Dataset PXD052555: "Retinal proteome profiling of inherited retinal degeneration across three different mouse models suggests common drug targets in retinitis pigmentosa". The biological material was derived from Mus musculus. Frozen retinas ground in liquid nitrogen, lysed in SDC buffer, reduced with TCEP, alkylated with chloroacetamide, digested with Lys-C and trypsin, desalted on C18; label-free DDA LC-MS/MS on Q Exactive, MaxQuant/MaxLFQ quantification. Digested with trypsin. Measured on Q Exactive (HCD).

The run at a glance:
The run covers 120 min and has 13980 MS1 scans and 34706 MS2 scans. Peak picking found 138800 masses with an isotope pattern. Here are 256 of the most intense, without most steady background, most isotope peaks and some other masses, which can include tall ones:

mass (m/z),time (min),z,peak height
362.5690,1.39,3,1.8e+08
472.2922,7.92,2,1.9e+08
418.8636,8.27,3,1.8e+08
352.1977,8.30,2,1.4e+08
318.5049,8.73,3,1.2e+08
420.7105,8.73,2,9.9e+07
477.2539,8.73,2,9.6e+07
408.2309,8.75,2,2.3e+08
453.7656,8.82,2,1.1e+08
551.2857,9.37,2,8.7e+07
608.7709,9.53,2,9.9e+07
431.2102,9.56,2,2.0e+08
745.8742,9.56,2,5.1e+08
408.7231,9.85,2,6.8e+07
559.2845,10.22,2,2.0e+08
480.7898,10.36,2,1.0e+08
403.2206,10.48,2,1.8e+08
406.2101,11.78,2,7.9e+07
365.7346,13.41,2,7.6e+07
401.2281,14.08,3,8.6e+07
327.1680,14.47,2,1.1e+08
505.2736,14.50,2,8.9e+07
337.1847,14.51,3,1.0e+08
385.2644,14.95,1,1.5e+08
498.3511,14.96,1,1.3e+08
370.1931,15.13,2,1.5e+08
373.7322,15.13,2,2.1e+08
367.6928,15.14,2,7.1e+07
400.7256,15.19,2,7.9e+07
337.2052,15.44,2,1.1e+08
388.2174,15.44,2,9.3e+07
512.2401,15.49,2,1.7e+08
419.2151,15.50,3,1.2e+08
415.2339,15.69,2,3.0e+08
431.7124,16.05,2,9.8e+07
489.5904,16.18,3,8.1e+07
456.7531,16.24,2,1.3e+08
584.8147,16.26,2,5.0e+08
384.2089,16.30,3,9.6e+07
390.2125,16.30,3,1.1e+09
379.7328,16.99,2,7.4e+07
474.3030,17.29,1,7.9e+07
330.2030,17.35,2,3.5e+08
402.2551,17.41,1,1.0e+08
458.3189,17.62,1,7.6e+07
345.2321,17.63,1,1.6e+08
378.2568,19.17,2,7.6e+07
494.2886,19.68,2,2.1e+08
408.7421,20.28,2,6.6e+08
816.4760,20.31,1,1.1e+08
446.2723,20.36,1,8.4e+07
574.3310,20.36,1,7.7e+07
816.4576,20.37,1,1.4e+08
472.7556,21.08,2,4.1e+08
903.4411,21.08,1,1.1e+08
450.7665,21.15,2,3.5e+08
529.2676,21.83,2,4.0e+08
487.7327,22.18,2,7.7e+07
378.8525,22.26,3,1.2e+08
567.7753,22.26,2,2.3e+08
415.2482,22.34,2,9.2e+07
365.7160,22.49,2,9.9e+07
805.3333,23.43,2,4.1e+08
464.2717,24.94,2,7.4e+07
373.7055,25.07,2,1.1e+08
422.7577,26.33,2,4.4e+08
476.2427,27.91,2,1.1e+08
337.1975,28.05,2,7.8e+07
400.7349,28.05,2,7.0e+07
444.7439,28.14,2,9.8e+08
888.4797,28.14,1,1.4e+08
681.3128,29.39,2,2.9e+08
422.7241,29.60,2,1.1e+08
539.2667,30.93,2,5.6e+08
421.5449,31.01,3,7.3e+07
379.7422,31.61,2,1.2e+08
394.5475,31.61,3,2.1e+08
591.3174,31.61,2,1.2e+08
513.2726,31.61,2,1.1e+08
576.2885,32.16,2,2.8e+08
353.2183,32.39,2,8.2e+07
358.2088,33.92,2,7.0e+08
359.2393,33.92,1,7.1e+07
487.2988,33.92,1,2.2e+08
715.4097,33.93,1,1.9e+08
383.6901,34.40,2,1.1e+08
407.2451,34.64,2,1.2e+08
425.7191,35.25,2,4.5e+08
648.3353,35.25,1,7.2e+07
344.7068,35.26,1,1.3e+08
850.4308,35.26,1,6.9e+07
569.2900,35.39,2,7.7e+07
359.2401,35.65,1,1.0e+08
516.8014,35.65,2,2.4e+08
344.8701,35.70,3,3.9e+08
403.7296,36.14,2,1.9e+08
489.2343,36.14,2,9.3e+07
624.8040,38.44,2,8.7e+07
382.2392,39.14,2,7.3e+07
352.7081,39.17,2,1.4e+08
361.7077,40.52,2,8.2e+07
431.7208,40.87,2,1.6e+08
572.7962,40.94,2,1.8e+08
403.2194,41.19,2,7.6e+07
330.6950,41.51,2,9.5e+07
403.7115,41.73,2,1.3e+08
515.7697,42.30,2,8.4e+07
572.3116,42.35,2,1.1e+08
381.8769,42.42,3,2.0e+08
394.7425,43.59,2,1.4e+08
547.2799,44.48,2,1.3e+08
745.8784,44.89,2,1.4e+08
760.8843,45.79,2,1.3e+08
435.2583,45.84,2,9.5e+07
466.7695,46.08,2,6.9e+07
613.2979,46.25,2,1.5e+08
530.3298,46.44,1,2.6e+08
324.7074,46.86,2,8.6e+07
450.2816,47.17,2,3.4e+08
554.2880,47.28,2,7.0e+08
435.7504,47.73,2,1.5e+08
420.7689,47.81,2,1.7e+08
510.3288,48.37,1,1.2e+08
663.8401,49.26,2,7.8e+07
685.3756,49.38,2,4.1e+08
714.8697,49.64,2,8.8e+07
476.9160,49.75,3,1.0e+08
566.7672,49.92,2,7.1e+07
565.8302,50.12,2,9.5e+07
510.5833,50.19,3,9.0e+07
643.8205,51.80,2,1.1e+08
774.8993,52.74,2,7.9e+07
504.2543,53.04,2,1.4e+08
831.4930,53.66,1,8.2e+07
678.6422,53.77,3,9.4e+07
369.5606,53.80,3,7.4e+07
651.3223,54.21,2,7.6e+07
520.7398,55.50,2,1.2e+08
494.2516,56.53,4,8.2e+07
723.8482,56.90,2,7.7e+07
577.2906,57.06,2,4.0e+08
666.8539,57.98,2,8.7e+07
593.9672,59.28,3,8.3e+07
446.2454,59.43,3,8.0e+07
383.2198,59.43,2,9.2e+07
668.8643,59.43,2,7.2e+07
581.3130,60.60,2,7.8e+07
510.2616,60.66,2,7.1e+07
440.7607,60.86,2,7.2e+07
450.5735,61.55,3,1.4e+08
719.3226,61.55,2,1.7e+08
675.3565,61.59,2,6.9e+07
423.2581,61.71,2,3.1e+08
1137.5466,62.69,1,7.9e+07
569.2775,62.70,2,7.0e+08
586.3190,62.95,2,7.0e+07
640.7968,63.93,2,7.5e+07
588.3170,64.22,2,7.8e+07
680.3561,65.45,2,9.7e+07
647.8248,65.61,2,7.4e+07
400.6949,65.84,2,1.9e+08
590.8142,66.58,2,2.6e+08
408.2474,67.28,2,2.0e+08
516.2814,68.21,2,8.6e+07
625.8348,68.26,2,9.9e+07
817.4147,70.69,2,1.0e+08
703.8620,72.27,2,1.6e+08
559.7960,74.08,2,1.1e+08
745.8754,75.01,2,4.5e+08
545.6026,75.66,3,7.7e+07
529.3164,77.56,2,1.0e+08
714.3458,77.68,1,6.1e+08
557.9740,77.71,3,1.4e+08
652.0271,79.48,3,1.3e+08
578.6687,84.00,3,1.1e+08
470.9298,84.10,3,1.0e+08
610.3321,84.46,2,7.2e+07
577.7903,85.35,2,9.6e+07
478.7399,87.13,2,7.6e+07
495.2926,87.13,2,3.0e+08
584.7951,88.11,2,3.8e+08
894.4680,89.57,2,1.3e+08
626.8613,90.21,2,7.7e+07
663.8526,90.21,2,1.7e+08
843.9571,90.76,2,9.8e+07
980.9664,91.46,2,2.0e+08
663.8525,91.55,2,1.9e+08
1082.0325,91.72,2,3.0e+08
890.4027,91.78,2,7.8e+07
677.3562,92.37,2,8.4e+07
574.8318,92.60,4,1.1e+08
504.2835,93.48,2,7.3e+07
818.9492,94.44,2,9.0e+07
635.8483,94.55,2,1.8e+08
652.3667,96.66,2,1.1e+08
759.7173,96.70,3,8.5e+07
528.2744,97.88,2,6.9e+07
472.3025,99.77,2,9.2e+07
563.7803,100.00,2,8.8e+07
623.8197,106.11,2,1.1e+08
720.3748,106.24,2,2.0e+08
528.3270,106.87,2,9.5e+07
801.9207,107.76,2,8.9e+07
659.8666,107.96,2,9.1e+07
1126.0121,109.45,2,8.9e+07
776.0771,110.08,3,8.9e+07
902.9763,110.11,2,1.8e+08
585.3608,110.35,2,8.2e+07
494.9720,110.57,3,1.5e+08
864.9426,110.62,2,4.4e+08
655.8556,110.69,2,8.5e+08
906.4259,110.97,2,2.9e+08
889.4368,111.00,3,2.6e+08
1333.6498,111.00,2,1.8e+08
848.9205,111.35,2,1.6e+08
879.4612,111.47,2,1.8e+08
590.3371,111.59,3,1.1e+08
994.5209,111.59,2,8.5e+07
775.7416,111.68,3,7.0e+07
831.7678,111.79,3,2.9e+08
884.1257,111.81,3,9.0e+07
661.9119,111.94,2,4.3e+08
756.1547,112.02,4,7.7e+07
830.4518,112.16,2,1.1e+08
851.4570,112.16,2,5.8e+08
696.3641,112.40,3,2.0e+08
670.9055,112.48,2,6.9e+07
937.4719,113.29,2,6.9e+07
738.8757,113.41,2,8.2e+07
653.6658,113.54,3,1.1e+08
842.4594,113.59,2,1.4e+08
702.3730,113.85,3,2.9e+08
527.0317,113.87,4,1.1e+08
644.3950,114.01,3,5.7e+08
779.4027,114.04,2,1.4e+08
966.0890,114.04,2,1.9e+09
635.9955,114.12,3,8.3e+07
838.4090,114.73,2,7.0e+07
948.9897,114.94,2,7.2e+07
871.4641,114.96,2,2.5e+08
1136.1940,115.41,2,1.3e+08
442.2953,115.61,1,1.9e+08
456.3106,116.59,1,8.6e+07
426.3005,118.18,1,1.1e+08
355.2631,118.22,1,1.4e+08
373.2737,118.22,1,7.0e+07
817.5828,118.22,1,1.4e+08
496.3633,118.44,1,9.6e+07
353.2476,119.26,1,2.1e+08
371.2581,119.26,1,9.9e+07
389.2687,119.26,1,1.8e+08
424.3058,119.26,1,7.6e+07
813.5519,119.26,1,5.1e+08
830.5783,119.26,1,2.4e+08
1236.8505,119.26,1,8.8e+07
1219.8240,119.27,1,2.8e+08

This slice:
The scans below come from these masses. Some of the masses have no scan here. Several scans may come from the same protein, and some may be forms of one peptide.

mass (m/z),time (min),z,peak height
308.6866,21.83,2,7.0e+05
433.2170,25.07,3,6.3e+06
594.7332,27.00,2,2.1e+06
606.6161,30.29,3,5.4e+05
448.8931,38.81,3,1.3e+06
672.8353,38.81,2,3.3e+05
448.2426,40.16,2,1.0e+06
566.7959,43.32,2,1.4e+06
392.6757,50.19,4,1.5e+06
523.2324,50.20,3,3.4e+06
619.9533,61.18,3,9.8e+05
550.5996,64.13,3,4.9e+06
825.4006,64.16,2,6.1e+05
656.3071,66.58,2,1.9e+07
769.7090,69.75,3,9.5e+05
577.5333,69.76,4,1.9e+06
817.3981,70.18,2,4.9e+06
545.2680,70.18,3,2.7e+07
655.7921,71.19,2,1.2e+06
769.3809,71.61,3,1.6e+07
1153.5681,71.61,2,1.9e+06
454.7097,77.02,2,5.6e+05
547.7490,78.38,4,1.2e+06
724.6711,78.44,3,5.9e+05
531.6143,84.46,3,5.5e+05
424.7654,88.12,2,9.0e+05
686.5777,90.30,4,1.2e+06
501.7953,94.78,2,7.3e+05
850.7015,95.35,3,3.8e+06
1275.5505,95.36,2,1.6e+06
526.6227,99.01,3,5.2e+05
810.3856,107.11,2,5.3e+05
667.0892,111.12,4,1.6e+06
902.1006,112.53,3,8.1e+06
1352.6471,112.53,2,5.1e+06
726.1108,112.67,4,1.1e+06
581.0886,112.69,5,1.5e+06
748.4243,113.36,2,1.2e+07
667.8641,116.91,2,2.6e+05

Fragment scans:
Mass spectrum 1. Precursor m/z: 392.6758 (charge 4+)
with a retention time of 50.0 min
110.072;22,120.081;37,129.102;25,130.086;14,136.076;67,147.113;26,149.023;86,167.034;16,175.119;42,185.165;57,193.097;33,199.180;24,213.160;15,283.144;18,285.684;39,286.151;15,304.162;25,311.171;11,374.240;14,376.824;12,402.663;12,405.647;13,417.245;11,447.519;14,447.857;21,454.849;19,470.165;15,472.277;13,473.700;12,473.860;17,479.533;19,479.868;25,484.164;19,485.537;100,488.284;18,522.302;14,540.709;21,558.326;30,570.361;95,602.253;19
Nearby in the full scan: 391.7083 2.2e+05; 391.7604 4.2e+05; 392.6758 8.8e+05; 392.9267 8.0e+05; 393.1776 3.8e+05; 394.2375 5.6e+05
Assigned peaks: 485.537 is y14(3+); 136.076 is immonium Y; 175.119 is y1; 304.162 is y2; 110.072 is immonium H; 540.709 is b11(2+); 447.857 is y12(3+) M+1; 602.253 is y11(2+); 488.284 is y4; 286.151 is y2-H2O; 447.519 is y12(3+); 473.700 is y8(2+); 417.245 is y3
Peptide call: IGGHGAEYGAEALER and a calcium ion in place of two protons (+37.947 Da), position not fixed by the fragments
Confidence in the match: 90%
Protein: Hemoglobin subunit alpha (Hba, P01942) (or a close relative)

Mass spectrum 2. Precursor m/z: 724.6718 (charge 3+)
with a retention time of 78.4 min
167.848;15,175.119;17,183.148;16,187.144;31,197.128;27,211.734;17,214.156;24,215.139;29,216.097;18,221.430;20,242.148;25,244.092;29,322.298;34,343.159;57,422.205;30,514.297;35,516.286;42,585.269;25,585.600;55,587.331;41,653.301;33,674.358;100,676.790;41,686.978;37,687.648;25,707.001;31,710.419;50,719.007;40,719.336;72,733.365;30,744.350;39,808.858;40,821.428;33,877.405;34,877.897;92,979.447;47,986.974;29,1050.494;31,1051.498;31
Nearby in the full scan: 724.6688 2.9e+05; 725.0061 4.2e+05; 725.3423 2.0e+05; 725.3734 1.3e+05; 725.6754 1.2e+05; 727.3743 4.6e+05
Assigned peaks: 674.358 is y7; 719.336 is parent-NH3(3+) M+1; 343.159 is int(IND); 979.447 is y18(2+); 516.286 is y5; 587.331 is y6; 719.007 is parent-NH3(3+); 808.858 is y15(2+); 686.978 is y19(3+); 877.405 is y16(2+); 653.301 is y18(3+); 821.428 is y8; 187.144 is a2; 1051.498 is y10 M+1; 1050.494 is y10; 733.365 is y14(2+); 215.139 is b2; 197.128 is b2-H2O; 216.097 is int(SAG); 175.119 is y1
Peptide call: LTGFHETSNINDFSAGVANR, carrying a sodium ion in place of a proton (+21.982 Da) at an undetermined site
Confidence in the match: 90%
Protein: Glutamine synthetase (Glul, P15105)

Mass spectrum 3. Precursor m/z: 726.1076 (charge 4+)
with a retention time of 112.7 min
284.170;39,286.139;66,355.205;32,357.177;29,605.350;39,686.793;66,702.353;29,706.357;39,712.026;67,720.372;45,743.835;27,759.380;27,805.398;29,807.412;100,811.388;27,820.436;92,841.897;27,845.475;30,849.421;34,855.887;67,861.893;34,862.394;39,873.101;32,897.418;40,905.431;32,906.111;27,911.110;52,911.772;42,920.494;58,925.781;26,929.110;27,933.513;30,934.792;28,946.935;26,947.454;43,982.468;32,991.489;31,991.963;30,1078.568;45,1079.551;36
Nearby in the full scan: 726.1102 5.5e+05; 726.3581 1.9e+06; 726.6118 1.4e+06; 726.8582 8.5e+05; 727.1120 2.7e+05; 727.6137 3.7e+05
Assigned peaks: 807.412 is y7; 855.887 is b18(2+); 686.793 is b14(2+); 286.139 is b3; 920.494 is y8; 911.110 is y27(3+); 720.372 is y6; 1078.568 is y10; 947.454 is b20-NH3(2+); 605.350 is y5; 284.170 is y2; 355.205 is y3; 982.468 is b21-H2O(2+); 991.489 is b11; 357.177 is b4; 702.353 is y20(3+); 934.792 is y28(3+); 811.388 is y24(3+); 841.897 is y16(2+); 946.935 is b20-H2O(2+)
Peptide call: VADALANAAGHLDDLPGALSALSDLHAHK with a calcium ion in place of two protons (+37.947 Da); the site is not settled
Confidence in the match: 90%
Protein: a variant or close relative of Hemoglobin subunit alpha (Hba, P01942)

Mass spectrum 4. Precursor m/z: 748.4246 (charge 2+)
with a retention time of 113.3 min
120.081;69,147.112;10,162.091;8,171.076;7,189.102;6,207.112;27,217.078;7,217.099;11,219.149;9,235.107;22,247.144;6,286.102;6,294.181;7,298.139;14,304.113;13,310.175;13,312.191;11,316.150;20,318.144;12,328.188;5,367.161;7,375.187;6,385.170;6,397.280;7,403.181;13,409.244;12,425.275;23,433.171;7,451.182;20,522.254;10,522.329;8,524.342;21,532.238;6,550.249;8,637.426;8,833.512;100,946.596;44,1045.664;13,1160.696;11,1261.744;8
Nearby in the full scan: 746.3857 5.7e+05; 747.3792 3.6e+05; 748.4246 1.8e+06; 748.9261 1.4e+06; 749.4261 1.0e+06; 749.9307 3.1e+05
Assigned peaks: 833.512 is y7; 120.081 is immonium F; 946.596 is y8; 207.112 is a2; 425.275 is int(LPTL); 235.107 is b2; 524.342 is int(PTLLV); 316.150 is int(TDV); 451.182 is b4; 298.139 is int(TDV-H2O); 403.181 is int(STDV); 304.113 is int(STD); 1045.664 is y9; 310.175 is y2; 409.244 is y3; 318.144 is b3-H2O; 312.191 is int(LPT); 217.099 is b2-H2O; 1160.696 is y10; 522.254 is a5; 147.112 is y1; 550.249 is b5; 522.329 is y4; 1261.744 is y11; 433.171 is b4-H2O; 294.181 is int(LPT-H2O); 532.238 is b5-H2O; 286.102 is int(STD-H2O); 328.188 is int(DVL)
Peptide call: FSTDVLPTLLVYK
Confidence in the match: 99%
Protein: Phosducin (Pdc, Q9QW08)

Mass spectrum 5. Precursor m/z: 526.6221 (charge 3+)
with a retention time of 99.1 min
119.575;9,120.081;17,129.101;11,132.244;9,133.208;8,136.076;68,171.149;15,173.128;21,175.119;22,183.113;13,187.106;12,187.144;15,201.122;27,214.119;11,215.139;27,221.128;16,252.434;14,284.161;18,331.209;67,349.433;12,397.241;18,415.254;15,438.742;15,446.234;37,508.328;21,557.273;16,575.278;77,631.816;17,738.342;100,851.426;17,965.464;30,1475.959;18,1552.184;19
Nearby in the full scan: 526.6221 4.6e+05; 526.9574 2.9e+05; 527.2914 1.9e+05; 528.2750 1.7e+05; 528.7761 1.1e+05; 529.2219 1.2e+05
Assigned peaks: 738.342 is y6; 575.278 is y5; 136.076 is immonium Y; 331.209 is y3; 446.234 is y4; 965.464 is y8; 215.139 is int(TI); 201.122 is b2; 175.119 is y1; 173.128 is a2; 284.161 is b3-H2O; 397.241 is b4-H2O; 851.426 is y7; 557.273 is y5-H2O; 187.144 is int(TI-CO); 415.254 is b4; 183.113 is b2-H2O; 214.119 is int(VN)
Peptide call: VTTIVVNIYEDGVR
Confidence in the match: 99%
Protein: Phosducin (Pdc, Q9QW08)

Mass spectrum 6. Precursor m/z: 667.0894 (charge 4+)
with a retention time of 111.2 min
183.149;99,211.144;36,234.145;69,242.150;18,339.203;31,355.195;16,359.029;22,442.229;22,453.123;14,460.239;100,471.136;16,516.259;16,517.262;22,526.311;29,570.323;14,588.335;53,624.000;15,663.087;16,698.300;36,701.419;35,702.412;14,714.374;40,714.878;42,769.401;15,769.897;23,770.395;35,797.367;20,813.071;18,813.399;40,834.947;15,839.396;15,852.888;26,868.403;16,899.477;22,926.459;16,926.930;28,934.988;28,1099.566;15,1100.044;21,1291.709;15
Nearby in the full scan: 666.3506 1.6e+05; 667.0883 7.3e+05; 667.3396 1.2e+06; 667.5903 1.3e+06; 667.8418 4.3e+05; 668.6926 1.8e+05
Assigned peaks: 460.239 is y4; 183.149 is a2; 234.145 is y2; 588.335 is y5; 714.878 is y12(2+) M+1; 714.374 is y12(2+); 698.300 is b6; 211.144 is b2; 770.395 is y13-NH3(2+) M+1; 701.419 is y6; 339.203 is b3; 934.988 is y16(2+); 852.888 is b15(2+); 769.897 is y13-NH3(2+); 899.477 is y15(2+); 442.229 is y4-H2O; 797.367 is b7; 242.150 is int(LQ); 355.195 is int(KPE); 868.403 is b8; 834.947 is y14(2+); 769.401 is y13-H2O(2+); 570.323 is y5-H2O
Peptide call: PLQEDDVAEIQHAEEFLIKPESK
Confidence in the match: 99%
Protein: H/ACA ribonucleoprotein complex subunit DKC1 (Dkc1, Q9ESX5)

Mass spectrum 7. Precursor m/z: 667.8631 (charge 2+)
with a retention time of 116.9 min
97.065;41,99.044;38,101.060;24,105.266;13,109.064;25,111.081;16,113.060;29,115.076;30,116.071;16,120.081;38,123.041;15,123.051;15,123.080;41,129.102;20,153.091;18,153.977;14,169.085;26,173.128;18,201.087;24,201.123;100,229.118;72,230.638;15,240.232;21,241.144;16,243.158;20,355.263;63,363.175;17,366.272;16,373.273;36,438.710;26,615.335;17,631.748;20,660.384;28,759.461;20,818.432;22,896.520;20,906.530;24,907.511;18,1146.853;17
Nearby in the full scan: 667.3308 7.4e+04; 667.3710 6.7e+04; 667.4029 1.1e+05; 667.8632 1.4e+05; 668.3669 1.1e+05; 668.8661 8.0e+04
Assigned peaks: 201.123 is a2; 229.118 is b2; 120.081 is immonium F; 660.384 is y6; 906.530 is y8; 759.461 is y7; 129.102 is y1-H2O
Peptide call: DLAEFVISLAEK
Confidence in the match: 90%
Protein: ATP-dependent RNA helicase DHX8 (Dhx8, A2A4P0)

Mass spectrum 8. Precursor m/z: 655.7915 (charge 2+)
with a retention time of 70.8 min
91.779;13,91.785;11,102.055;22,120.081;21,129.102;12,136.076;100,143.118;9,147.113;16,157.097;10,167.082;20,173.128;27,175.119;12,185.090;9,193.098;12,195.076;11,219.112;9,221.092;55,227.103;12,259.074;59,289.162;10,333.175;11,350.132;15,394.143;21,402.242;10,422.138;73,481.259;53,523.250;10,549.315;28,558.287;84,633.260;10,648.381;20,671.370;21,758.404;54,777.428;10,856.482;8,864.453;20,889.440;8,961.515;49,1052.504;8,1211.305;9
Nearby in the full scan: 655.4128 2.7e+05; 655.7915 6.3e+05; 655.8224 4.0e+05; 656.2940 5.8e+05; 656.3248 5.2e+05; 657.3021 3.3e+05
Assigned peaks: 136.076 is immonium Y; 558.287 is y5; 422.138 is b3; 259.074 is b2; 758.404 is y7; 102.055 is immonium E; 671.370 is y6; 394.143 is a3; 147.113 is y1; 129.102 is y1-H2O; 333.175 is y3; 195.076 is b2-CH4SO; 889.440 is y8; 1052.504 is y9
Peptide call: (-17.03)-QM(+15.99)YMSLPQGEK
Confidence in the match: 99%
Protein: Glutamine synthetase (Glul, P15105)
Further peaks fit a co-eluting peptide: YGEPSEVFINR, 2+, precursor 655.82. Ions: 175.119 is y1; 221.092 is b2; 289.162 is y2; 350.132 is b3; 402.242 is y3; 549.315 is y4; 648.381 is y5; 777.428 is y6; 864.453 is y7

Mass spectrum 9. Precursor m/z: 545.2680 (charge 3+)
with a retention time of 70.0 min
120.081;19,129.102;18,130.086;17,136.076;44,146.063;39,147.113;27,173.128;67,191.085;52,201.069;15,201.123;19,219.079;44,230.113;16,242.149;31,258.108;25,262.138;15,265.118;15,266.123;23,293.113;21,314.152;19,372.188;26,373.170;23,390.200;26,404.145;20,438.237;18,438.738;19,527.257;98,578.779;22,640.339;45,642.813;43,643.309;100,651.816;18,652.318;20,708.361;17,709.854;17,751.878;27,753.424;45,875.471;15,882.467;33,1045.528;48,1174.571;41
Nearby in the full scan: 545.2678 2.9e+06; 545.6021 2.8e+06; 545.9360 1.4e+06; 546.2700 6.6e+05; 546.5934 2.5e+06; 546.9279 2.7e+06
Assigned peaks: 643.309 is y10-NH3(2+); 527.257 is y4; 173.128 is int(SI-CO); 191.085 is a2; 1045.528 is y8; 640.339 is y5; 753.424 is y6; 219.079 is b2; 136.076 is immonium Y; 642.813 is y10-H2O(2+); 1174.571 is y9; 882.467 is y7; 242.149 is int(IQ); 751.878 is y12(2+); 147.113 is y1; 372.188 is y3-H2O; 390.200 is y3; 258.108 is int(QE); 373.170 is y3-NH3; 266.123 is int(HQ); 578.779 is y9-H2O(2+); 293.113 is int(EY); 652.318 is y10(2+) M+1; 314.152 is b3-H2O; 201.123 is int(SI); 129.102 is y1-H2O; 651.816 is y10(2+); 708.361 is y11(2+); 130.086 is y1-NH3; 230.113 is int(QE-CO); 262.138 is y2; 265.118 is int(EY-CO); 201.069 is b2-H2O
Peptide call: MSIQEYELIHQDK
Confidence in the match: 99%
Protein: Phosducin (Pdc, Q9QW08)

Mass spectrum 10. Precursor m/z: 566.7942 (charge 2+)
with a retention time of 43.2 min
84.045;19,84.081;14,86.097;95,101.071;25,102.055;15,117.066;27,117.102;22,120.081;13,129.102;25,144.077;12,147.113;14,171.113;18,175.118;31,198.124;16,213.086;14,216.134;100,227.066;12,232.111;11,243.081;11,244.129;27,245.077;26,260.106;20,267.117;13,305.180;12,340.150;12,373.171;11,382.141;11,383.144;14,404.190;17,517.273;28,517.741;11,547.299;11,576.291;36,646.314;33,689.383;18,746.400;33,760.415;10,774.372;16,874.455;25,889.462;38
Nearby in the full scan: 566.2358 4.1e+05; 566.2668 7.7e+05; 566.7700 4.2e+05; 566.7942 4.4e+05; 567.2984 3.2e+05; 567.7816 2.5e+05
Assigned peaks: 216.134 is a2; 86.097 is immonium L/I; 889.462 is y9; 244.129 is b2; 117.066 is a1; 129.102 is y1-H2O; 84.045 is immonium E-H2O; 689.383 is y7; 102.055 is immonium E; 84.081 is immonium K-NH3; 147.113 is y1; 305.180 is y3; 373.171 is b3; 760.415 is y8
Peptide call: (+57.02)-SVEAAAELSAK
Confidence in the match: 55%
Protein: Ptms protein (Ptms, Q66JR8), if the peptide is right

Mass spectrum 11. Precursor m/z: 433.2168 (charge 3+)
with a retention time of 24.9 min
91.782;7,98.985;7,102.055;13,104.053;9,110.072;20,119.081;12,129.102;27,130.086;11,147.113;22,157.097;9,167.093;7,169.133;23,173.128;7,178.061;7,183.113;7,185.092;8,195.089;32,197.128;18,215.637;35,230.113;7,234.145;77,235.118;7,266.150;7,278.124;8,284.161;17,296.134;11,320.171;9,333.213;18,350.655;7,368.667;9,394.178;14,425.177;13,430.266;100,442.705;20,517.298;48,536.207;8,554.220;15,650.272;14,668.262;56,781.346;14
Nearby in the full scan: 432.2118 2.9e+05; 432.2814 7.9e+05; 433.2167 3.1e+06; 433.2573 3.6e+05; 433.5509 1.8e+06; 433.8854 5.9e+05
Assigned peaks: 430.266 is y4; 234.145 is y2; 668.262 is b6; 517.298 is y5; 215.637 is y4(2+); 195.089 is b2; 129.102 is y1-H2O; 169.133 is int(PV-CO); 147.113 is y1; 110.072 is immonium H; 197.128 is int(PV); 333.213 is y3; 284.161 is int(SPV); 554.220 is b5; 781.346 is b7; 102.055 is immonium E; 425.177 is b4; 296.134 is b3; 130.086 is y1-NH3; 157.097 is int(SP-CO); 278.124 is b3-H2O; 185.092 is int(SP); 536.207 is b5-H2O; 266.150 is int(SPV-H2O); 167.093 is a2
Peptide call: GHTEENLSPVSK
Confidence in the match: 99%
Protein: Soluble lamin-associated protein of 75 kDa (Fam169a, Q5XG69)

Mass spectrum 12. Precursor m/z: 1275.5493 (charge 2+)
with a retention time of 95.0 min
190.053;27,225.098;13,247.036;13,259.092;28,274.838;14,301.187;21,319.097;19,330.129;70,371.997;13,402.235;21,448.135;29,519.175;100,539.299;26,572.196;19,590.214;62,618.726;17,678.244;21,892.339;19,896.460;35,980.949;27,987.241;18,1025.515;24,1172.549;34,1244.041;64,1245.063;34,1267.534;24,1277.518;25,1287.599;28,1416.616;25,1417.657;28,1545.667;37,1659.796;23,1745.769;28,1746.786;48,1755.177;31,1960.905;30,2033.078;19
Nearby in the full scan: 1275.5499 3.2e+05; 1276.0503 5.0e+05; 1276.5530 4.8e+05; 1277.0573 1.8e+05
Assigned peaks: 519.175 is b4; 330.129 is int(EEA); 590.214 is b5; 1746.786 is y16 M+1; 1545.667 is y14; 896.460 is y9; 1172.549 is y11; 1960.905 is y18; 448.135 is b3; 1745.769 is y16; 1287.599 is y12; 259.092 is int(EE); 190.053 is b1; 980.949 is y18(2+); 539.299 is y5; 1416.616 is y13; 1025.515 is y10; 301.187 is y3; 402.235 is y4; 572.196 is b5-H2O; 892.339 is b8; 319.097 is b2
Peptide call: (+42.01)-M(+15.99)EEAASQSLEEDFEGQATHTGPK
Confidence in the match: 99%
Protein: Phosducin (Pdc, Q9QW08)

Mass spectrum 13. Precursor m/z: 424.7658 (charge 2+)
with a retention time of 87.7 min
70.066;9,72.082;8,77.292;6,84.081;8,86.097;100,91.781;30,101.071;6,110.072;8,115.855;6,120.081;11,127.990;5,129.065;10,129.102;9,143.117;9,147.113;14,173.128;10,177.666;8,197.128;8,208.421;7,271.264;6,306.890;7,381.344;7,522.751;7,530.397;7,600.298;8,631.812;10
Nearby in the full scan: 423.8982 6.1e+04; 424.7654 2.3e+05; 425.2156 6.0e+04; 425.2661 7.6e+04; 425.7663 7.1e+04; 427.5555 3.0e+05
Assigned peaks: -
Peptide call: no confident match

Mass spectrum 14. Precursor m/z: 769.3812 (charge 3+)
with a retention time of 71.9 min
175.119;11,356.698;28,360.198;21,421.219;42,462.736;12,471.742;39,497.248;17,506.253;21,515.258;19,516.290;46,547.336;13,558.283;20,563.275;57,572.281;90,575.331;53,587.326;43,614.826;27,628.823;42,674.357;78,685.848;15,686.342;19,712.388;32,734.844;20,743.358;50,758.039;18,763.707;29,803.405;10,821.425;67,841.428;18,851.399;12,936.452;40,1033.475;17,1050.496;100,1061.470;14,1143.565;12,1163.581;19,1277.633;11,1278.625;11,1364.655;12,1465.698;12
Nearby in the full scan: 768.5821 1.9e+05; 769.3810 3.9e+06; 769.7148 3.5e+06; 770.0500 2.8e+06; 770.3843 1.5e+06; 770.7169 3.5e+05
Compared with scan 2, the neutral mass is about 134.13 Da heavier. Shared peaks include that scan's y1, y5, y6, y7, y8 and y10.
Assigned peaks: 1050.496 is y10; 572.281 is b10(2+); 674.357 is y7; 821.425 is y8; 563.275 is b10-H2O(2+); 575.331 is b5; 743.358 is b13(2+); 516.290 is y5; 587.326 is y6; 628.823 is b11(2+); 421.219 is b7(2+); 936.452 is y9; 471.742 is b8(2+); 712.388 is b6; 763.707 is parent-NH3(3+); 356.698 is b6(2+); 506.253 is b9-H2O(2+); 360.198 is y3; 734.844 is b13-NH3(2+); 515.258 is b9(2+); 1163.581 is y11; 841.428 is b7; 1033.475 is y10-NH3; 685.848 is b12(2+); 547.336 is a5; 1364.655 is y13; 1465.698 is y14; 851.399 is b15-H2O(2+); 462.736 is b8-H2O(2+); 1277.633 is y12; 175.119 is y1
Peptide call: RLTGFHETSNINDFSAGVANR
Confidence in the match: 99%
Protein: Glutamine synthetase (Glul, P15105)

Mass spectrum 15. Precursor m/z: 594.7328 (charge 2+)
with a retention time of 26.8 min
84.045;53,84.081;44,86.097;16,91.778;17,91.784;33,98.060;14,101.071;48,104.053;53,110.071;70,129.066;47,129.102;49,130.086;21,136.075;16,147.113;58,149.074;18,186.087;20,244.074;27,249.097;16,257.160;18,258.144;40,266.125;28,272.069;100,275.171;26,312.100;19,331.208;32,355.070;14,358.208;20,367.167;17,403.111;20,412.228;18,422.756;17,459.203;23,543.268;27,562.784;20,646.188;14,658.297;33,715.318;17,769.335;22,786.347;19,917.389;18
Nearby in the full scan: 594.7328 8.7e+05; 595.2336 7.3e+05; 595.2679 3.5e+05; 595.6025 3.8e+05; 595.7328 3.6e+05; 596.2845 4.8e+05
Assigned peaks: 272.069 is b2; 110.071 is immonium H; 147.113 is y1; 84.045 is a1; 104.053 is immonium M; 129.102 is y1-H2O; 101.071 is immonium Q; 84.081 is immonium K-NH3; 258.144 is y2-NH3; 658.297 is y5; 266.125 is int(HQ); 244.074 is a2; 543.268 is y4; 275.171 is y2; 459.203 is y7(2+); 769.335 is y6-NH3; 130.086 is y1-NH3; 403.111 is b3; 786.347 is y6; 257.160 is y2-H2O; 917.389 is y7; 412.228 is y3; 646.188 is b5
Peptide call: (-17.03)-QC(+57.02)MQDMHQK
Confidence in the match: 99%
Protein: Phosducin (Pdc, Q9QW08)

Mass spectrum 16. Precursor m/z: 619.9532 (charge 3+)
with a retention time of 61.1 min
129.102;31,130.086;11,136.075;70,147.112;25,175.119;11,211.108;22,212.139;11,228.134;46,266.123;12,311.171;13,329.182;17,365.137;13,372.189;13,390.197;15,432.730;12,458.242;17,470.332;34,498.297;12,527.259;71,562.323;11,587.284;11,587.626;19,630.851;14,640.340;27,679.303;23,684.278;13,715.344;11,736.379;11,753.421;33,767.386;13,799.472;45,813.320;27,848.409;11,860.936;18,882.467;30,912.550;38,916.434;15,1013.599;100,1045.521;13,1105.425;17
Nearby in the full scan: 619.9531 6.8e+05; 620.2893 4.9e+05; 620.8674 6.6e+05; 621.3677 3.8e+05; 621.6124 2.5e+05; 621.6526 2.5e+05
Against scan 9, the neutral mass is about 224.06 Da heavier. The peaks in common include that scan's y1, y3, y4, y5, y6, y7 and y8.
Assigned peaks: 527.259 is y4; 136.075 is immonium Y; 753.421 is y6; 129.102 is y1-H2O; 882.467 is y7; 640.340 is y5; 813.320 is b6; 147.112 is y1; 458.242 is b4-H3PO4; 1105.425 is b8; 390.197 is y3; 1045.521 is y8; 684.278 is b5; 372.189 is y3-H2O; 432.730 is y7-H2O(2+); 266.123 is int(HQ); 130.086 is y1-NH3; 715.344 is b6-H3PO4; 212.139 is b2-CH4SO
Peptide call: KM(+15.99)S(+79.97)IQEYELIHQDK
Confidence in the match: 98%
Protein: Phosducin (Pdc, Q9QW08)

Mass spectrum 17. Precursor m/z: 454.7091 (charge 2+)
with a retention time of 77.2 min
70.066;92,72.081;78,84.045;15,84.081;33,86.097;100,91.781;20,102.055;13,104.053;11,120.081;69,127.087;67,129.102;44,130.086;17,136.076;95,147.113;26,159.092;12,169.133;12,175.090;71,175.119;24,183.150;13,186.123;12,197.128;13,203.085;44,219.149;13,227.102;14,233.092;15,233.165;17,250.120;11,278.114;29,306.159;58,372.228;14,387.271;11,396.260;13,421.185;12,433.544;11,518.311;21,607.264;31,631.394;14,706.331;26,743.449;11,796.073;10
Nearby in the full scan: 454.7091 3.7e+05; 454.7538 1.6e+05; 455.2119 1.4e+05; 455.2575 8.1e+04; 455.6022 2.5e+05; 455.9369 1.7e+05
Assigned peaks: 72.081 is immonium V; 175.090 is a2; 306.159 is y2; 203.085 is b2; 607.264 is y4; 706.331 is y5; 175.119 is y1; 159.092 is immonium W; 421.185 is y3; 104.053 is immonium M
Peptide call: AMVWDMR
Confidence in the match: 99%
Protein: Guanine nucleotide-binding protein subunit beta-5 (Gnb5, P62881)

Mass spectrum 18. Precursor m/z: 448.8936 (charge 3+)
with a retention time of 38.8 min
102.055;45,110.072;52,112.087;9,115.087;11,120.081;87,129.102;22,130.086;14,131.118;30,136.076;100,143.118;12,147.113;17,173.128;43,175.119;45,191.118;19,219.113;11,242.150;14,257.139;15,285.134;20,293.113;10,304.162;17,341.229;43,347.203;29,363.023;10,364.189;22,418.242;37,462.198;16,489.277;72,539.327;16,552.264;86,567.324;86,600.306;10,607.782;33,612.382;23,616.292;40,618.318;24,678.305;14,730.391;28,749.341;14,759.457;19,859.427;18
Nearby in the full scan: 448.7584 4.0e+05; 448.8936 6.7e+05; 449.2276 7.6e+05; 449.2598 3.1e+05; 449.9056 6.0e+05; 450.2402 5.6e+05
Assigned peaks: 552.264 is y8(2+); 175.119 is y1; 102.055 is immonium E; 616.292 is y9(2+); 607.782 is y9-NH3(2+); 304.162 is y2; 242.150 is b2; 112.087 is immonium R-NH3
Peptide call: LQAQWEREER
Confidence in the match: 90%
Protein: Scaffold attachment factor B1 (Safb, D3YXK2)

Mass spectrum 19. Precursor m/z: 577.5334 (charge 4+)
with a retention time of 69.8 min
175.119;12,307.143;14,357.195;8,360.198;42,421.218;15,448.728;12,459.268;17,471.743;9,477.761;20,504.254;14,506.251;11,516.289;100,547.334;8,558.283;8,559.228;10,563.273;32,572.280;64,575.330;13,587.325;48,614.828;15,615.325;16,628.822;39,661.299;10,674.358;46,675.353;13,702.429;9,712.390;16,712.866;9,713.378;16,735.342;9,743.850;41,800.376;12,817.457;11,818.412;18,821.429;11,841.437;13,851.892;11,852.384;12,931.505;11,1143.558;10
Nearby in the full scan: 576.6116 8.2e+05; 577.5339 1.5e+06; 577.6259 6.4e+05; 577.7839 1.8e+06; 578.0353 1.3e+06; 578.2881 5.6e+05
Against scan 14, the neutral mass is about 0.98 Da heavier. The peaks in common include scan 14's b10(2+), b11(2+), y1, y3, y5, y6, y7 and y8. Moved by the same mass, divided by the ion's charge: that scan's b13(2+) to 743.850.
Assigned peaks: 516.289 is y5; 572.280 is b10(2+); 587.325 is y6; 674.358 is y7; 360.198 is y3; 743.850 is b13(2+); 628.822 is b11(2+); 563.273 is b10-H2O(2+); 459.268 is y4; 712.390 is b6; 421.218 is b7(2+); 575.330 is b5; 841.437 is b7; 852.384 is b15-NH3(2+); 175.119 is y1; 821.429 is y8; 506.251 is b9-H2O(2+); 851.892 is b15-H2O(2+); 1143.558 is b10; 471.743 is b8(2+); 735.342 is b13-NH3(2+); 547.334 is a5
Peptide call: RLTGFHETSNIN(+0.98)DFSAGVANR
Confidence in the match: 95%
Protein: Glutamine synthetase (Glul, P15105)

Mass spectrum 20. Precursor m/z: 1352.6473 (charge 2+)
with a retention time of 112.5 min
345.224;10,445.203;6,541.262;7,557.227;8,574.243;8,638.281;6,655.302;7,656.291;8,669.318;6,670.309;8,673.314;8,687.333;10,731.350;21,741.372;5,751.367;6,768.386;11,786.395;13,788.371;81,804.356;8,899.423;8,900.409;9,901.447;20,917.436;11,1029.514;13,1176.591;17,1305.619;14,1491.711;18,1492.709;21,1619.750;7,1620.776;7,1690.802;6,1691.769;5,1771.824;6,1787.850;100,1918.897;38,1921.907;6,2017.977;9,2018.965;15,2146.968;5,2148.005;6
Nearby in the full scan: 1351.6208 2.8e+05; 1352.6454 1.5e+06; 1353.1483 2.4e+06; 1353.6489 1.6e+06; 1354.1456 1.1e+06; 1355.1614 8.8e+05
Assigned peaks: 1787.850 is y15; 788.371 is y7; 1918.897 is y16; 731.350 is y6; 1492.709 is y12 M+1; 901.447 is y8; 1491.711 is y12; 1176.591 is y10; 2018.965 is y17 M+1; 1305.619 is y11; 1029.514 is y9; 786.395 is b8; 917.436 is b9; 768.386 is b8-H2O; 687.333 is b7; 345.224 is y3; 2017.977 is y17; 900.409 is b9-NH3; 899.423 is b9-H2O; 670.309 is b7-NH3; 541.262 is b6-NH3; 1619.750 is y13; 669.318 is b7-H2O; 1690.802 is y14; 2146.968 is y18
Peptide call: ITGTNAEVMPAQWEFQIGPC(+57.02)EGIR
Confidence in the match: 99%
Protein: Glutamine synthetase (Glul, P15105)

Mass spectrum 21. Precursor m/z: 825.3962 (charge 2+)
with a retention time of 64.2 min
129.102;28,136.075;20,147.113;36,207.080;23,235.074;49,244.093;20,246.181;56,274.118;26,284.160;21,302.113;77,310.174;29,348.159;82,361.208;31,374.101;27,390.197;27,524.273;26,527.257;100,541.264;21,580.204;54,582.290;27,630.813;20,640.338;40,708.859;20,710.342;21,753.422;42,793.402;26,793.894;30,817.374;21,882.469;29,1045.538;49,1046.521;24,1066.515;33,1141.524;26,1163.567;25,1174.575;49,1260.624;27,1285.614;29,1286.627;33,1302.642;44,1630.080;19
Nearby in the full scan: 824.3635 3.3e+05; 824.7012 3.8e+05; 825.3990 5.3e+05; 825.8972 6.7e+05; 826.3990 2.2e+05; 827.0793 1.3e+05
Compared with scan 9, this peptide measures about 16.00 Da heavier. Recurring here: scan 9's y1, y3, y4, y5, y6, y7, y8 and y9. Moved by the same mass: that scan's b2 to 235.074.
Assigned peaks: 527.257 is y4; 348.159 is b3; 1045.538 is y8; 1174.575 is y9; 235.074 is b2; 1302.642 is y10; 753.422 is y6; 640.338 is y5; 147.113 is y1; 1286.627 is y10-NH3 M+1; 1285.614 is y10-NH3; 882.469 is y7; 129.102 is y1-H2O; 390.197 is y3; 207.080 is a2; 284.160 is b3-CH4SO; 541.264 is b5-CH4SO; 136.075 is immonium Y; 244.093 is int(QD)
Peptide call: M(+15.99)SIQEYELIHQDK
Confidence in the match: 99%
Protein: Phosducin (Pdc, Q9QW08)

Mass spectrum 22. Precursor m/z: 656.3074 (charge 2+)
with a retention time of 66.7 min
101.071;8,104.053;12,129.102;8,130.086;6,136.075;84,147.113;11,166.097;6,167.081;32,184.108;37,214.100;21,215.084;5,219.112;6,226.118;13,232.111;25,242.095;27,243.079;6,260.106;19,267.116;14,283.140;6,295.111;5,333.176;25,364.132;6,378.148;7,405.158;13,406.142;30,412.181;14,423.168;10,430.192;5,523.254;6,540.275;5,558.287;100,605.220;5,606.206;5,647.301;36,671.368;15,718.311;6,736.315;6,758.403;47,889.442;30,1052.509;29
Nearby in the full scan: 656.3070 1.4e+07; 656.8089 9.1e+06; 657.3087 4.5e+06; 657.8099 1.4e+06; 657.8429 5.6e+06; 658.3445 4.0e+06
Against scan 8, the neutral mass is about 1.03 Da heavier. Recurring here: that scan's y1, y3, y5, y6, y7, y8 and y9. Shifted by that mass: that scan's b2 to 260.106, b3 to 423.168.
Assigned peaks: 558.287 is y5; 136.075 is immonium Y; 758.403 is y7; 647.301 is parent-H2O(2+); 406.142 is b3-NH3; 889.442 is y8; 1052.509 is y9; 242.095 is b2-H2O; 333.176 is y3; 232.111 is a2; 260.106 is b2; 671.368 is y6; 267.116 is int(MY-CO); 412.181 is int(PQGE); 405.158 is b3-H2O; 226.118 is int(PQ); 104.053 is immonium M; 147.113 is y1; 423.168 is b3; 101.071 is a1; 129.102 is y1-H2O; 130.086 is y1-NH3; 283.140 is int(PQG); 243.079 is b2-NH3; 736.315 is b6-H2O; 540.275 is y5-H2O; 295.111 is int(MY)
Peptide call: QMYMSLPQGEK
Confidence in the match: 99%
Protein: Glutamine synthetase (Glul, P15105)

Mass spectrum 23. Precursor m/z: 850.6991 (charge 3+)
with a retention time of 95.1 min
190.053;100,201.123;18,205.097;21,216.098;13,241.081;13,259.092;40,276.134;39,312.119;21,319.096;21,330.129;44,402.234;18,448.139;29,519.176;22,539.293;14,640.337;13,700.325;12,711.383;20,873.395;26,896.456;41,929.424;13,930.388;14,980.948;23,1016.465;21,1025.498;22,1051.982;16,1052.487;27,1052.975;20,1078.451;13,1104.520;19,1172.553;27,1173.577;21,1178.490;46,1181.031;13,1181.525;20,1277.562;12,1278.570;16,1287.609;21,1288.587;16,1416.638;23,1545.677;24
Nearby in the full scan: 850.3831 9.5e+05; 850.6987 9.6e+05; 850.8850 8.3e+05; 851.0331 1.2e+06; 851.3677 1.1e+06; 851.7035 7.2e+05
Same neutral mass as scan 12, in a different charge state and at about the same time. Shared peaks include that scan's y5, y9, y10, y11, y12, y13, y14 and y18(2+).
Assigned peaks: 190.053 is b1; 330.129 is int(EEA); 896.456 is y9; 259.092 is int(EE); 448.139 is b3; 1172.553 is y11; 1052.487 is y20(2+) M+1; 873.395 is y16(2+); 1545.677 is y14; 1416.638 is y13; 980.948 is y18(2+); 519.176 is b4; 1025.498 is y10; 1016.465 is y19(2+); 319.096 is b2; 312.119 is int(EEA-H2O); 1287.609 is y12; 1181.525 is y22(2+) M+1; 711.383 is y7; 402.234 is y4; 201.123 is int(SL); 1051.982 is y20(2+); 539.293 is y5; 241.081 is int(EE-H2O); 640.337 is y6; 216.098 is int(SQ); 1181.031 is y22(2+)
Peptide call: (+42.01)-M(+15.99)EEAASQSLEEDFEGQATHTGPK
Confidence in the match: 99%
Protein: Phosducin (Pdc, Q9QW08)

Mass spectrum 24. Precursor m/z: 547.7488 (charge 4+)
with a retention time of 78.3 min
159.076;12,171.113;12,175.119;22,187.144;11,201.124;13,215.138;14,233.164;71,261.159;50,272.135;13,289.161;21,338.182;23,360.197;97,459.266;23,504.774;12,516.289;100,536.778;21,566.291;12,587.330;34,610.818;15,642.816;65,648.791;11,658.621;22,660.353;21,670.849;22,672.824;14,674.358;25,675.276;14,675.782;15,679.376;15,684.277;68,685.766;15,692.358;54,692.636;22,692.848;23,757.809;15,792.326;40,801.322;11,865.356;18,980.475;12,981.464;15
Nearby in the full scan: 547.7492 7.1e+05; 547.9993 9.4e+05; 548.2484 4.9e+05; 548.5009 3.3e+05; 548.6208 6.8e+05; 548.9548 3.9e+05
Assigned peaks: 516.289 is y5; 360.197 is y3; 684.277 is b12(2+); 792.326 is b14-H2O(2+); 587.330 is y6; 674.358 is y7; 459.266 is y4; 175.119 is y1; 658.621 is y18(3+); 289.161 is y2; 865.356 is b16(2+); 675.782 is b12-H2O(2+) M+1; 757.809 is b13(2+); 215.138 is b2; 675.276 is b12-H2O(2+); 272.135 is y2-NH3; 171.113 is int(VA); 159.076 is int(TG); 801.322 is b14(2+); 187.144 is a2
Peptide call: LTGFHETSNINDFSAGVANR + a calcium ion in place of two protons (+37.947 Da) (site open)
Confidence in the match: 40%
Protein: Glutamine synthetase (Glul, P15105), if the peptide is right

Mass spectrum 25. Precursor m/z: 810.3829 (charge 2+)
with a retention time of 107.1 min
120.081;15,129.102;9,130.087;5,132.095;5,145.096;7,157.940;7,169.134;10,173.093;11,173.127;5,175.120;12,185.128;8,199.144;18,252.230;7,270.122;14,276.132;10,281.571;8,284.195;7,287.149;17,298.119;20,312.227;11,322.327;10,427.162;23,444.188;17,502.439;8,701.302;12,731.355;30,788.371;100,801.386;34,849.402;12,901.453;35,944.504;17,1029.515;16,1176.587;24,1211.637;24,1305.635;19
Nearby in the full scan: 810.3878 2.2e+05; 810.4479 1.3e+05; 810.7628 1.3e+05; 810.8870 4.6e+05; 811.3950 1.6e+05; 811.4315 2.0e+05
Relative to scan 20, this peptide measures about 1084.53 Da lighter. The peaks in common include that scan's y6, y7, y8, y9, y10 and y11.
Assigned peaks: 788.371 is y7; 901.453 is y8; 801.386 is parent-H2O(2+); 731.355 is y6; 1176.587 is y10; 427.162 is b3-NH3; 298.119 is b2-NH3; 1305.635 is y11; 444.188 is b3; 287.149 is a2; 1029.515 is y9; 120.081 is immonium F; 175.120 is y1; 701.302 is b5-H2O
Peptide call: QWEFQIGPC(+57.02)EGIR
Confidence in the match: 99%
Protein: Glutamine synthetase (Glul, P15105)

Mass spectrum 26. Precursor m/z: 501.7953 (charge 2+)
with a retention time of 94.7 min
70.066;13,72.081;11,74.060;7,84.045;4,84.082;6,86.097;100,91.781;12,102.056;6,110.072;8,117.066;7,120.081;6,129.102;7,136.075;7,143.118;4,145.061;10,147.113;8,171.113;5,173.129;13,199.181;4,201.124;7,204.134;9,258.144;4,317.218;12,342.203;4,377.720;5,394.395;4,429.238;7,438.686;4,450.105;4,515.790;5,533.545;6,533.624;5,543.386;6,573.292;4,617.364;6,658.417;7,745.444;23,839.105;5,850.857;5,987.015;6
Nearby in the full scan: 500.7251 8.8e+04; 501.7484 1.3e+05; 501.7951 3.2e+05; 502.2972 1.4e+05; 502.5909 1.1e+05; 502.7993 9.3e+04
Assigned peaks: 86.097 is immonium L/I; 745.444 is y7; 173.129 is int(LS-CO); 317.218 is y3; 145.061 is b2; 204.134 is y2; 147.113 is y1; 129.102 is y1-H2O; 117.066 is a2; 201.124 is int(LS); 658.417 is y6; 429.238 is int(LSDI); 84.082 is immonium K-NH3; 543.386 is y5; 171.113 is int(GL); 258.144 is b3; 573.292 is b6; 143.118 is int(GL-CO); 342.203 is int(DII)
Peptide call: SGLSDIILGK
Confidence in the match: 99%
Protein: Epidermal growth factor receptor substrate 15-like 1 (Eps15l1, Q60902)

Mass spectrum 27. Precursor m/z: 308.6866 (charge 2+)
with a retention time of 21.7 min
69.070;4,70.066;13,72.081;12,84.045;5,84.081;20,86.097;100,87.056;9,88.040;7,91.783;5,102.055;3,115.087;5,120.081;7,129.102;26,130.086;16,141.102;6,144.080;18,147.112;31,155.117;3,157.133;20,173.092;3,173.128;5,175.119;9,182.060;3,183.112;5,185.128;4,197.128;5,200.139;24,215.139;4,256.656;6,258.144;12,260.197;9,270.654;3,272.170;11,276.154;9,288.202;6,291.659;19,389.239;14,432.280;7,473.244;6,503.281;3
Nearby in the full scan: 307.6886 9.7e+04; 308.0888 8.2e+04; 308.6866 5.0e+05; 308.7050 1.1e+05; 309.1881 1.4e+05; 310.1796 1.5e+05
Assigned peaks: -
Peptide call: not identified

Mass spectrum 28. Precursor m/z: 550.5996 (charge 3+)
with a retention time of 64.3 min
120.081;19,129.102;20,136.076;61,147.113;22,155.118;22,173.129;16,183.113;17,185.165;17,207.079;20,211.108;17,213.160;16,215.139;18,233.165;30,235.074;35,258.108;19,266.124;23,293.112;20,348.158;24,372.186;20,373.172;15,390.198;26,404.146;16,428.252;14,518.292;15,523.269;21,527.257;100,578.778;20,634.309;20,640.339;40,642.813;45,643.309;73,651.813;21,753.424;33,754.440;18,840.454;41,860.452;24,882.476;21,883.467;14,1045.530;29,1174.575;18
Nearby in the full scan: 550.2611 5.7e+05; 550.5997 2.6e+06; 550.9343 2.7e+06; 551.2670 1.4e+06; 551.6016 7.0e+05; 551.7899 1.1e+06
Same neutral mass as scan 21, at another charge and at about the same time. The peaks in common include that scan's b3, y1, y3, y4, y5, y6, y8 and y9.
Assigned peaks: 527.257 is y4; 643.309 is y10-NH3(2+); 136.076 is immonium Y; 642.813 is y10-H2O(2+); 640.339 is y5; 235.074 is b2; 753.424 is y6; 1045.530 is y8; 390.198 is y3; 348.158 is b3; 266.124 is int(HQ); 147.113 is y1; 523.269 is y8(2+); 651.813 is y10(2+); 207.079 is a2; 293.112 is int(EY); 129.102 is y1-H2O; 372.186 is y3-H2O; 258.108 is int(QE); 1174.575 is y9; 373.172 is y3-NH3
Peptide call: M(+15.99)SIQEYELIHQDK
Confidence in the match: 99%
Protein: Phosducin (Pdc, Q9QW08)

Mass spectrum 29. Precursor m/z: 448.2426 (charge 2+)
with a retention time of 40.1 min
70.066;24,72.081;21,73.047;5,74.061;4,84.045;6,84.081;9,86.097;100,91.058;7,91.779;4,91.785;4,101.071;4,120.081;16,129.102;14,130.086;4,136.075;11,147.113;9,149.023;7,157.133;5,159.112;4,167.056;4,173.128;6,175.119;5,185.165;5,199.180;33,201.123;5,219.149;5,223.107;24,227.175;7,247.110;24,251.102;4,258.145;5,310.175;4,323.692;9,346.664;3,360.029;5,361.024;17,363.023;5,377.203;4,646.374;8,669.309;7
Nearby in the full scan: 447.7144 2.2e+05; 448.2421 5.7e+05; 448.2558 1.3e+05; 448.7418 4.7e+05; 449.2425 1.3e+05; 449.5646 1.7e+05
Assigned peaks: -
Peptide call: unknown

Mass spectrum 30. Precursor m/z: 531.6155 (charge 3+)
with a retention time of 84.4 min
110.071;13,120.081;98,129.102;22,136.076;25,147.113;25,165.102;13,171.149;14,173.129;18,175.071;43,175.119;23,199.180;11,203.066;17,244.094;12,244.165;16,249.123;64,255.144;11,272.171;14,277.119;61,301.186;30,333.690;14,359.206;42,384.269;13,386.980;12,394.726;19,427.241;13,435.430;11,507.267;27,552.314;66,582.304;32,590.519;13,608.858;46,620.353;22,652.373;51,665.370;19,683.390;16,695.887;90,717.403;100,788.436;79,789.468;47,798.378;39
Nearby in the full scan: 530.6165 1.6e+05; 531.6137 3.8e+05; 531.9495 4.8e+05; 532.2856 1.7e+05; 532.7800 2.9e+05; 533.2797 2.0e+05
Assigned peaks: 120.081 is immonium F; 695.887 is y13(2+); 552.314 is y10(2+); 652.373 is y12(2+); 608.858 is y11(2+); 175.071 is a2; 301.186 is y3; 147.113 is y1; 129.102 is y1-H2O; 203.066 is b2; 244.165 is y2
Peptide call: DSSSLGRFEITVGPK
Confidence in the match: 99%
Protein: AP-3 complex subunit mu-2 (Ap3m2, Q8R2R9)

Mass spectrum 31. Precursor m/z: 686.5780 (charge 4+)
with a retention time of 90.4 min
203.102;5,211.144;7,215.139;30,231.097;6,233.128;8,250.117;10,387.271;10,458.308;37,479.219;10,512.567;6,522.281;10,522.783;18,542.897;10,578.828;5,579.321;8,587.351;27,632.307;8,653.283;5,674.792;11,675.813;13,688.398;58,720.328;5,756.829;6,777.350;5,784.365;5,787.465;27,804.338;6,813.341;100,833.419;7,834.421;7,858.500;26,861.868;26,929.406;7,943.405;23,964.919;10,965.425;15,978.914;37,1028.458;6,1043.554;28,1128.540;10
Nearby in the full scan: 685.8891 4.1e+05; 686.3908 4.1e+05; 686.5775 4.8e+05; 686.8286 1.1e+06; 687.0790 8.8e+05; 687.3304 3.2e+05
Assigned peaks: -
Peptide call: none found

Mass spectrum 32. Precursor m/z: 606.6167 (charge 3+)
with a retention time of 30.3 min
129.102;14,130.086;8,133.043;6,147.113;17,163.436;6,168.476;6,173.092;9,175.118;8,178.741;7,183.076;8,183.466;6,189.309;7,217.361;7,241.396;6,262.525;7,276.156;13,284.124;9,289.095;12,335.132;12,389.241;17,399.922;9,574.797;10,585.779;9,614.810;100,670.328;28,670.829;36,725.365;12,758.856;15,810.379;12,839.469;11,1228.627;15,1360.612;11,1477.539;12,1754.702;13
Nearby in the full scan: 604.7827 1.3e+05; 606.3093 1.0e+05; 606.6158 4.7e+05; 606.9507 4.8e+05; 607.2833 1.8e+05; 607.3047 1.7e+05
Assigned peaks: 614.810 is y11(2+); 670.829 is y12-NH3(2+) M+1; 670.328 is y12-NH3(2+); 389.241 is y3; 147.113 is y1; 758.856 is y13(2+); 1228.627 is y11; 129.102 is y1-H2O; 276.156 is y2; 289.095 is int(C(+57.02)Q); 173.092 is a2; 284.124 is b3-H2O; 183.076 is b2-H2O; 130.086 is y1-NH3; 133.043 is immonium C(cam)
Peptide call: EATC(+57.02)QPSGTRPEDIEK
Confidence in the match: 90%
Protein: Microtubule-associated protein tau (Mapt, P10637)

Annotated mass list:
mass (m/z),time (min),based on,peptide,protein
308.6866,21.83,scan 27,unlabelled,-
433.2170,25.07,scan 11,GHTEENLSPVSK,Fam169a
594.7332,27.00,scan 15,(-17.03)-QC(+57.02)MQDMHQK,Pdc
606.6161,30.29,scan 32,EATC(+57.02)QPSGTRPEDIEK,Mapt
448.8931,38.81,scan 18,LQAQWEREER,Safb
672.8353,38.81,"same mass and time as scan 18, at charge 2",LQAQWEREER,Safb
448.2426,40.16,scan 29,unlabelled,-
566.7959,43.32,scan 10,(+57.02)-SVEAAAELSAK (uncertain),"Ptms, if the peptide is right"
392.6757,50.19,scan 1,IGGHGAEYGAEALER + a calcium ion in place of two protons (+37.947 Da) (site open),Hba (or a close relative)
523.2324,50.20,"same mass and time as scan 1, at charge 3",IGGHGAEYGAEALER + a calcium ion in place of two protons (+37.947 Da) (site open),Hba (or a close relative)
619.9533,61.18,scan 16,KM(+15.99)S(+79.97)IQEYELIHQDK,Pdc
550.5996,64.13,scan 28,M(+15.99)SIQEYELIHQDK,Pdc
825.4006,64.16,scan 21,M(+15.99)SIQEYELIHQDK,Pdc
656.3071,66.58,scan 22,QMYMSLPQGEK,Glul
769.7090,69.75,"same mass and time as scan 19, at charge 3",RLTGFHETSNIN(+0.98)DFSAGVANR,Glul
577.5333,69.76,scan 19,RLTGFHETSNIN(+0.98)DFSAGVANR,Glul
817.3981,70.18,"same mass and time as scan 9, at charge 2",MSIQEYELIHQDK,Pdc
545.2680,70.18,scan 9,MSIQEYELIHQDK,Pdc
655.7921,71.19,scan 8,(-17.03)-QM(+15.99)YMSLPQGEK,Glul
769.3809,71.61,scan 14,RLTGFHETSNINDFSAGVANR,Glul
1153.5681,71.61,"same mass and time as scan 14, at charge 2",RLTGFHETSNINDFSAGVANR,Glul
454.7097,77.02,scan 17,AMVWDMR,Gnb5
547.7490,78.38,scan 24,LTGFHETSNINDFSAGVANR with a calcium ion in place of two protons (+37.947 Da); the site is not settled (only a guess),"Glul, if the peptide is right"
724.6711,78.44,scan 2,LTGFHETSNINDFSAGVANR with a sodium ion in place of a proton (+21.982 Da); the site is not settled,Glul
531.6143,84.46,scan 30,DSSSLGRFEITVGPK,Ap3m2
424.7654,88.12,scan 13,unlabelled,-
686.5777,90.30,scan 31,unlabelled,-
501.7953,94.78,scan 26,SGLSDIILGK,Eps15l1
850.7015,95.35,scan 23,(+42.01)-M(+15.99)EEAASQSLEEDFEGQATHTGPK,Pdc
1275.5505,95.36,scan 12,(+42.01)-M(+15.99)EEAASQSLEEDFEGQATHTGPK,Pdc
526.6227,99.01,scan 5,VTTIVVNIYEDGVR,Pdc
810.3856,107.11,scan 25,QWEFQIGPC(+57.02)EGIR,Glul
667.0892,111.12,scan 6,PLQEDDVAEIQHAEEFLIKPESK,Dkc1
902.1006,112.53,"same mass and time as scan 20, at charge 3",ITGTNAEVMPAQWEFQIGPC(+57.02)EGIR,Glul
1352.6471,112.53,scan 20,ITGTNAEVMPAQWEFQIGPC(+57.02)EGIR,Glul
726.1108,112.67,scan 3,"VADALANAAGHLDDLPGALSALSDLHAHK and a calcium ion in place of two protons (+37.947 Da), position not fixed by the fragments",a variant or close relative of Hba
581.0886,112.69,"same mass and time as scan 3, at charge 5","VADALANAAGHLDDLPGALSALSDLHAHK, carrying a calcium ion in place of two protons (+37.947 Da) at an undetermined site",a variant or close relative of Hba
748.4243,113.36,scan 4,FSTDVLPTLLVYK,Pdc
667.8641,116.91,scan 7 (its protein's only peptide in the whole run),DLAEFVISLAEK,Dhx8 (rests on one peptide)

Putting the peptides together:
- Scans 1 and 3: 2 peptides of Hemoglobin subunit alpha (Hba, P01942) or of its close relatives.
- Scans 2, 8, 14, 19, 20, 22 and 25: 5 peptides of Glutamine synthetase (Glul, P15105). These scans cover residues 15-25, 190-213 and 299-319 of its 373 residues. Scan 24 may belong here too.
- Scans 4, 5, 9, 12, 15, 16, 21, 23 and 28: 6 peptides of Phosducin (Pdc, Q9QW08). These scans cover residues 1-23, 69-82, 94-102, 131-144 and 179-191 of its 244 residues.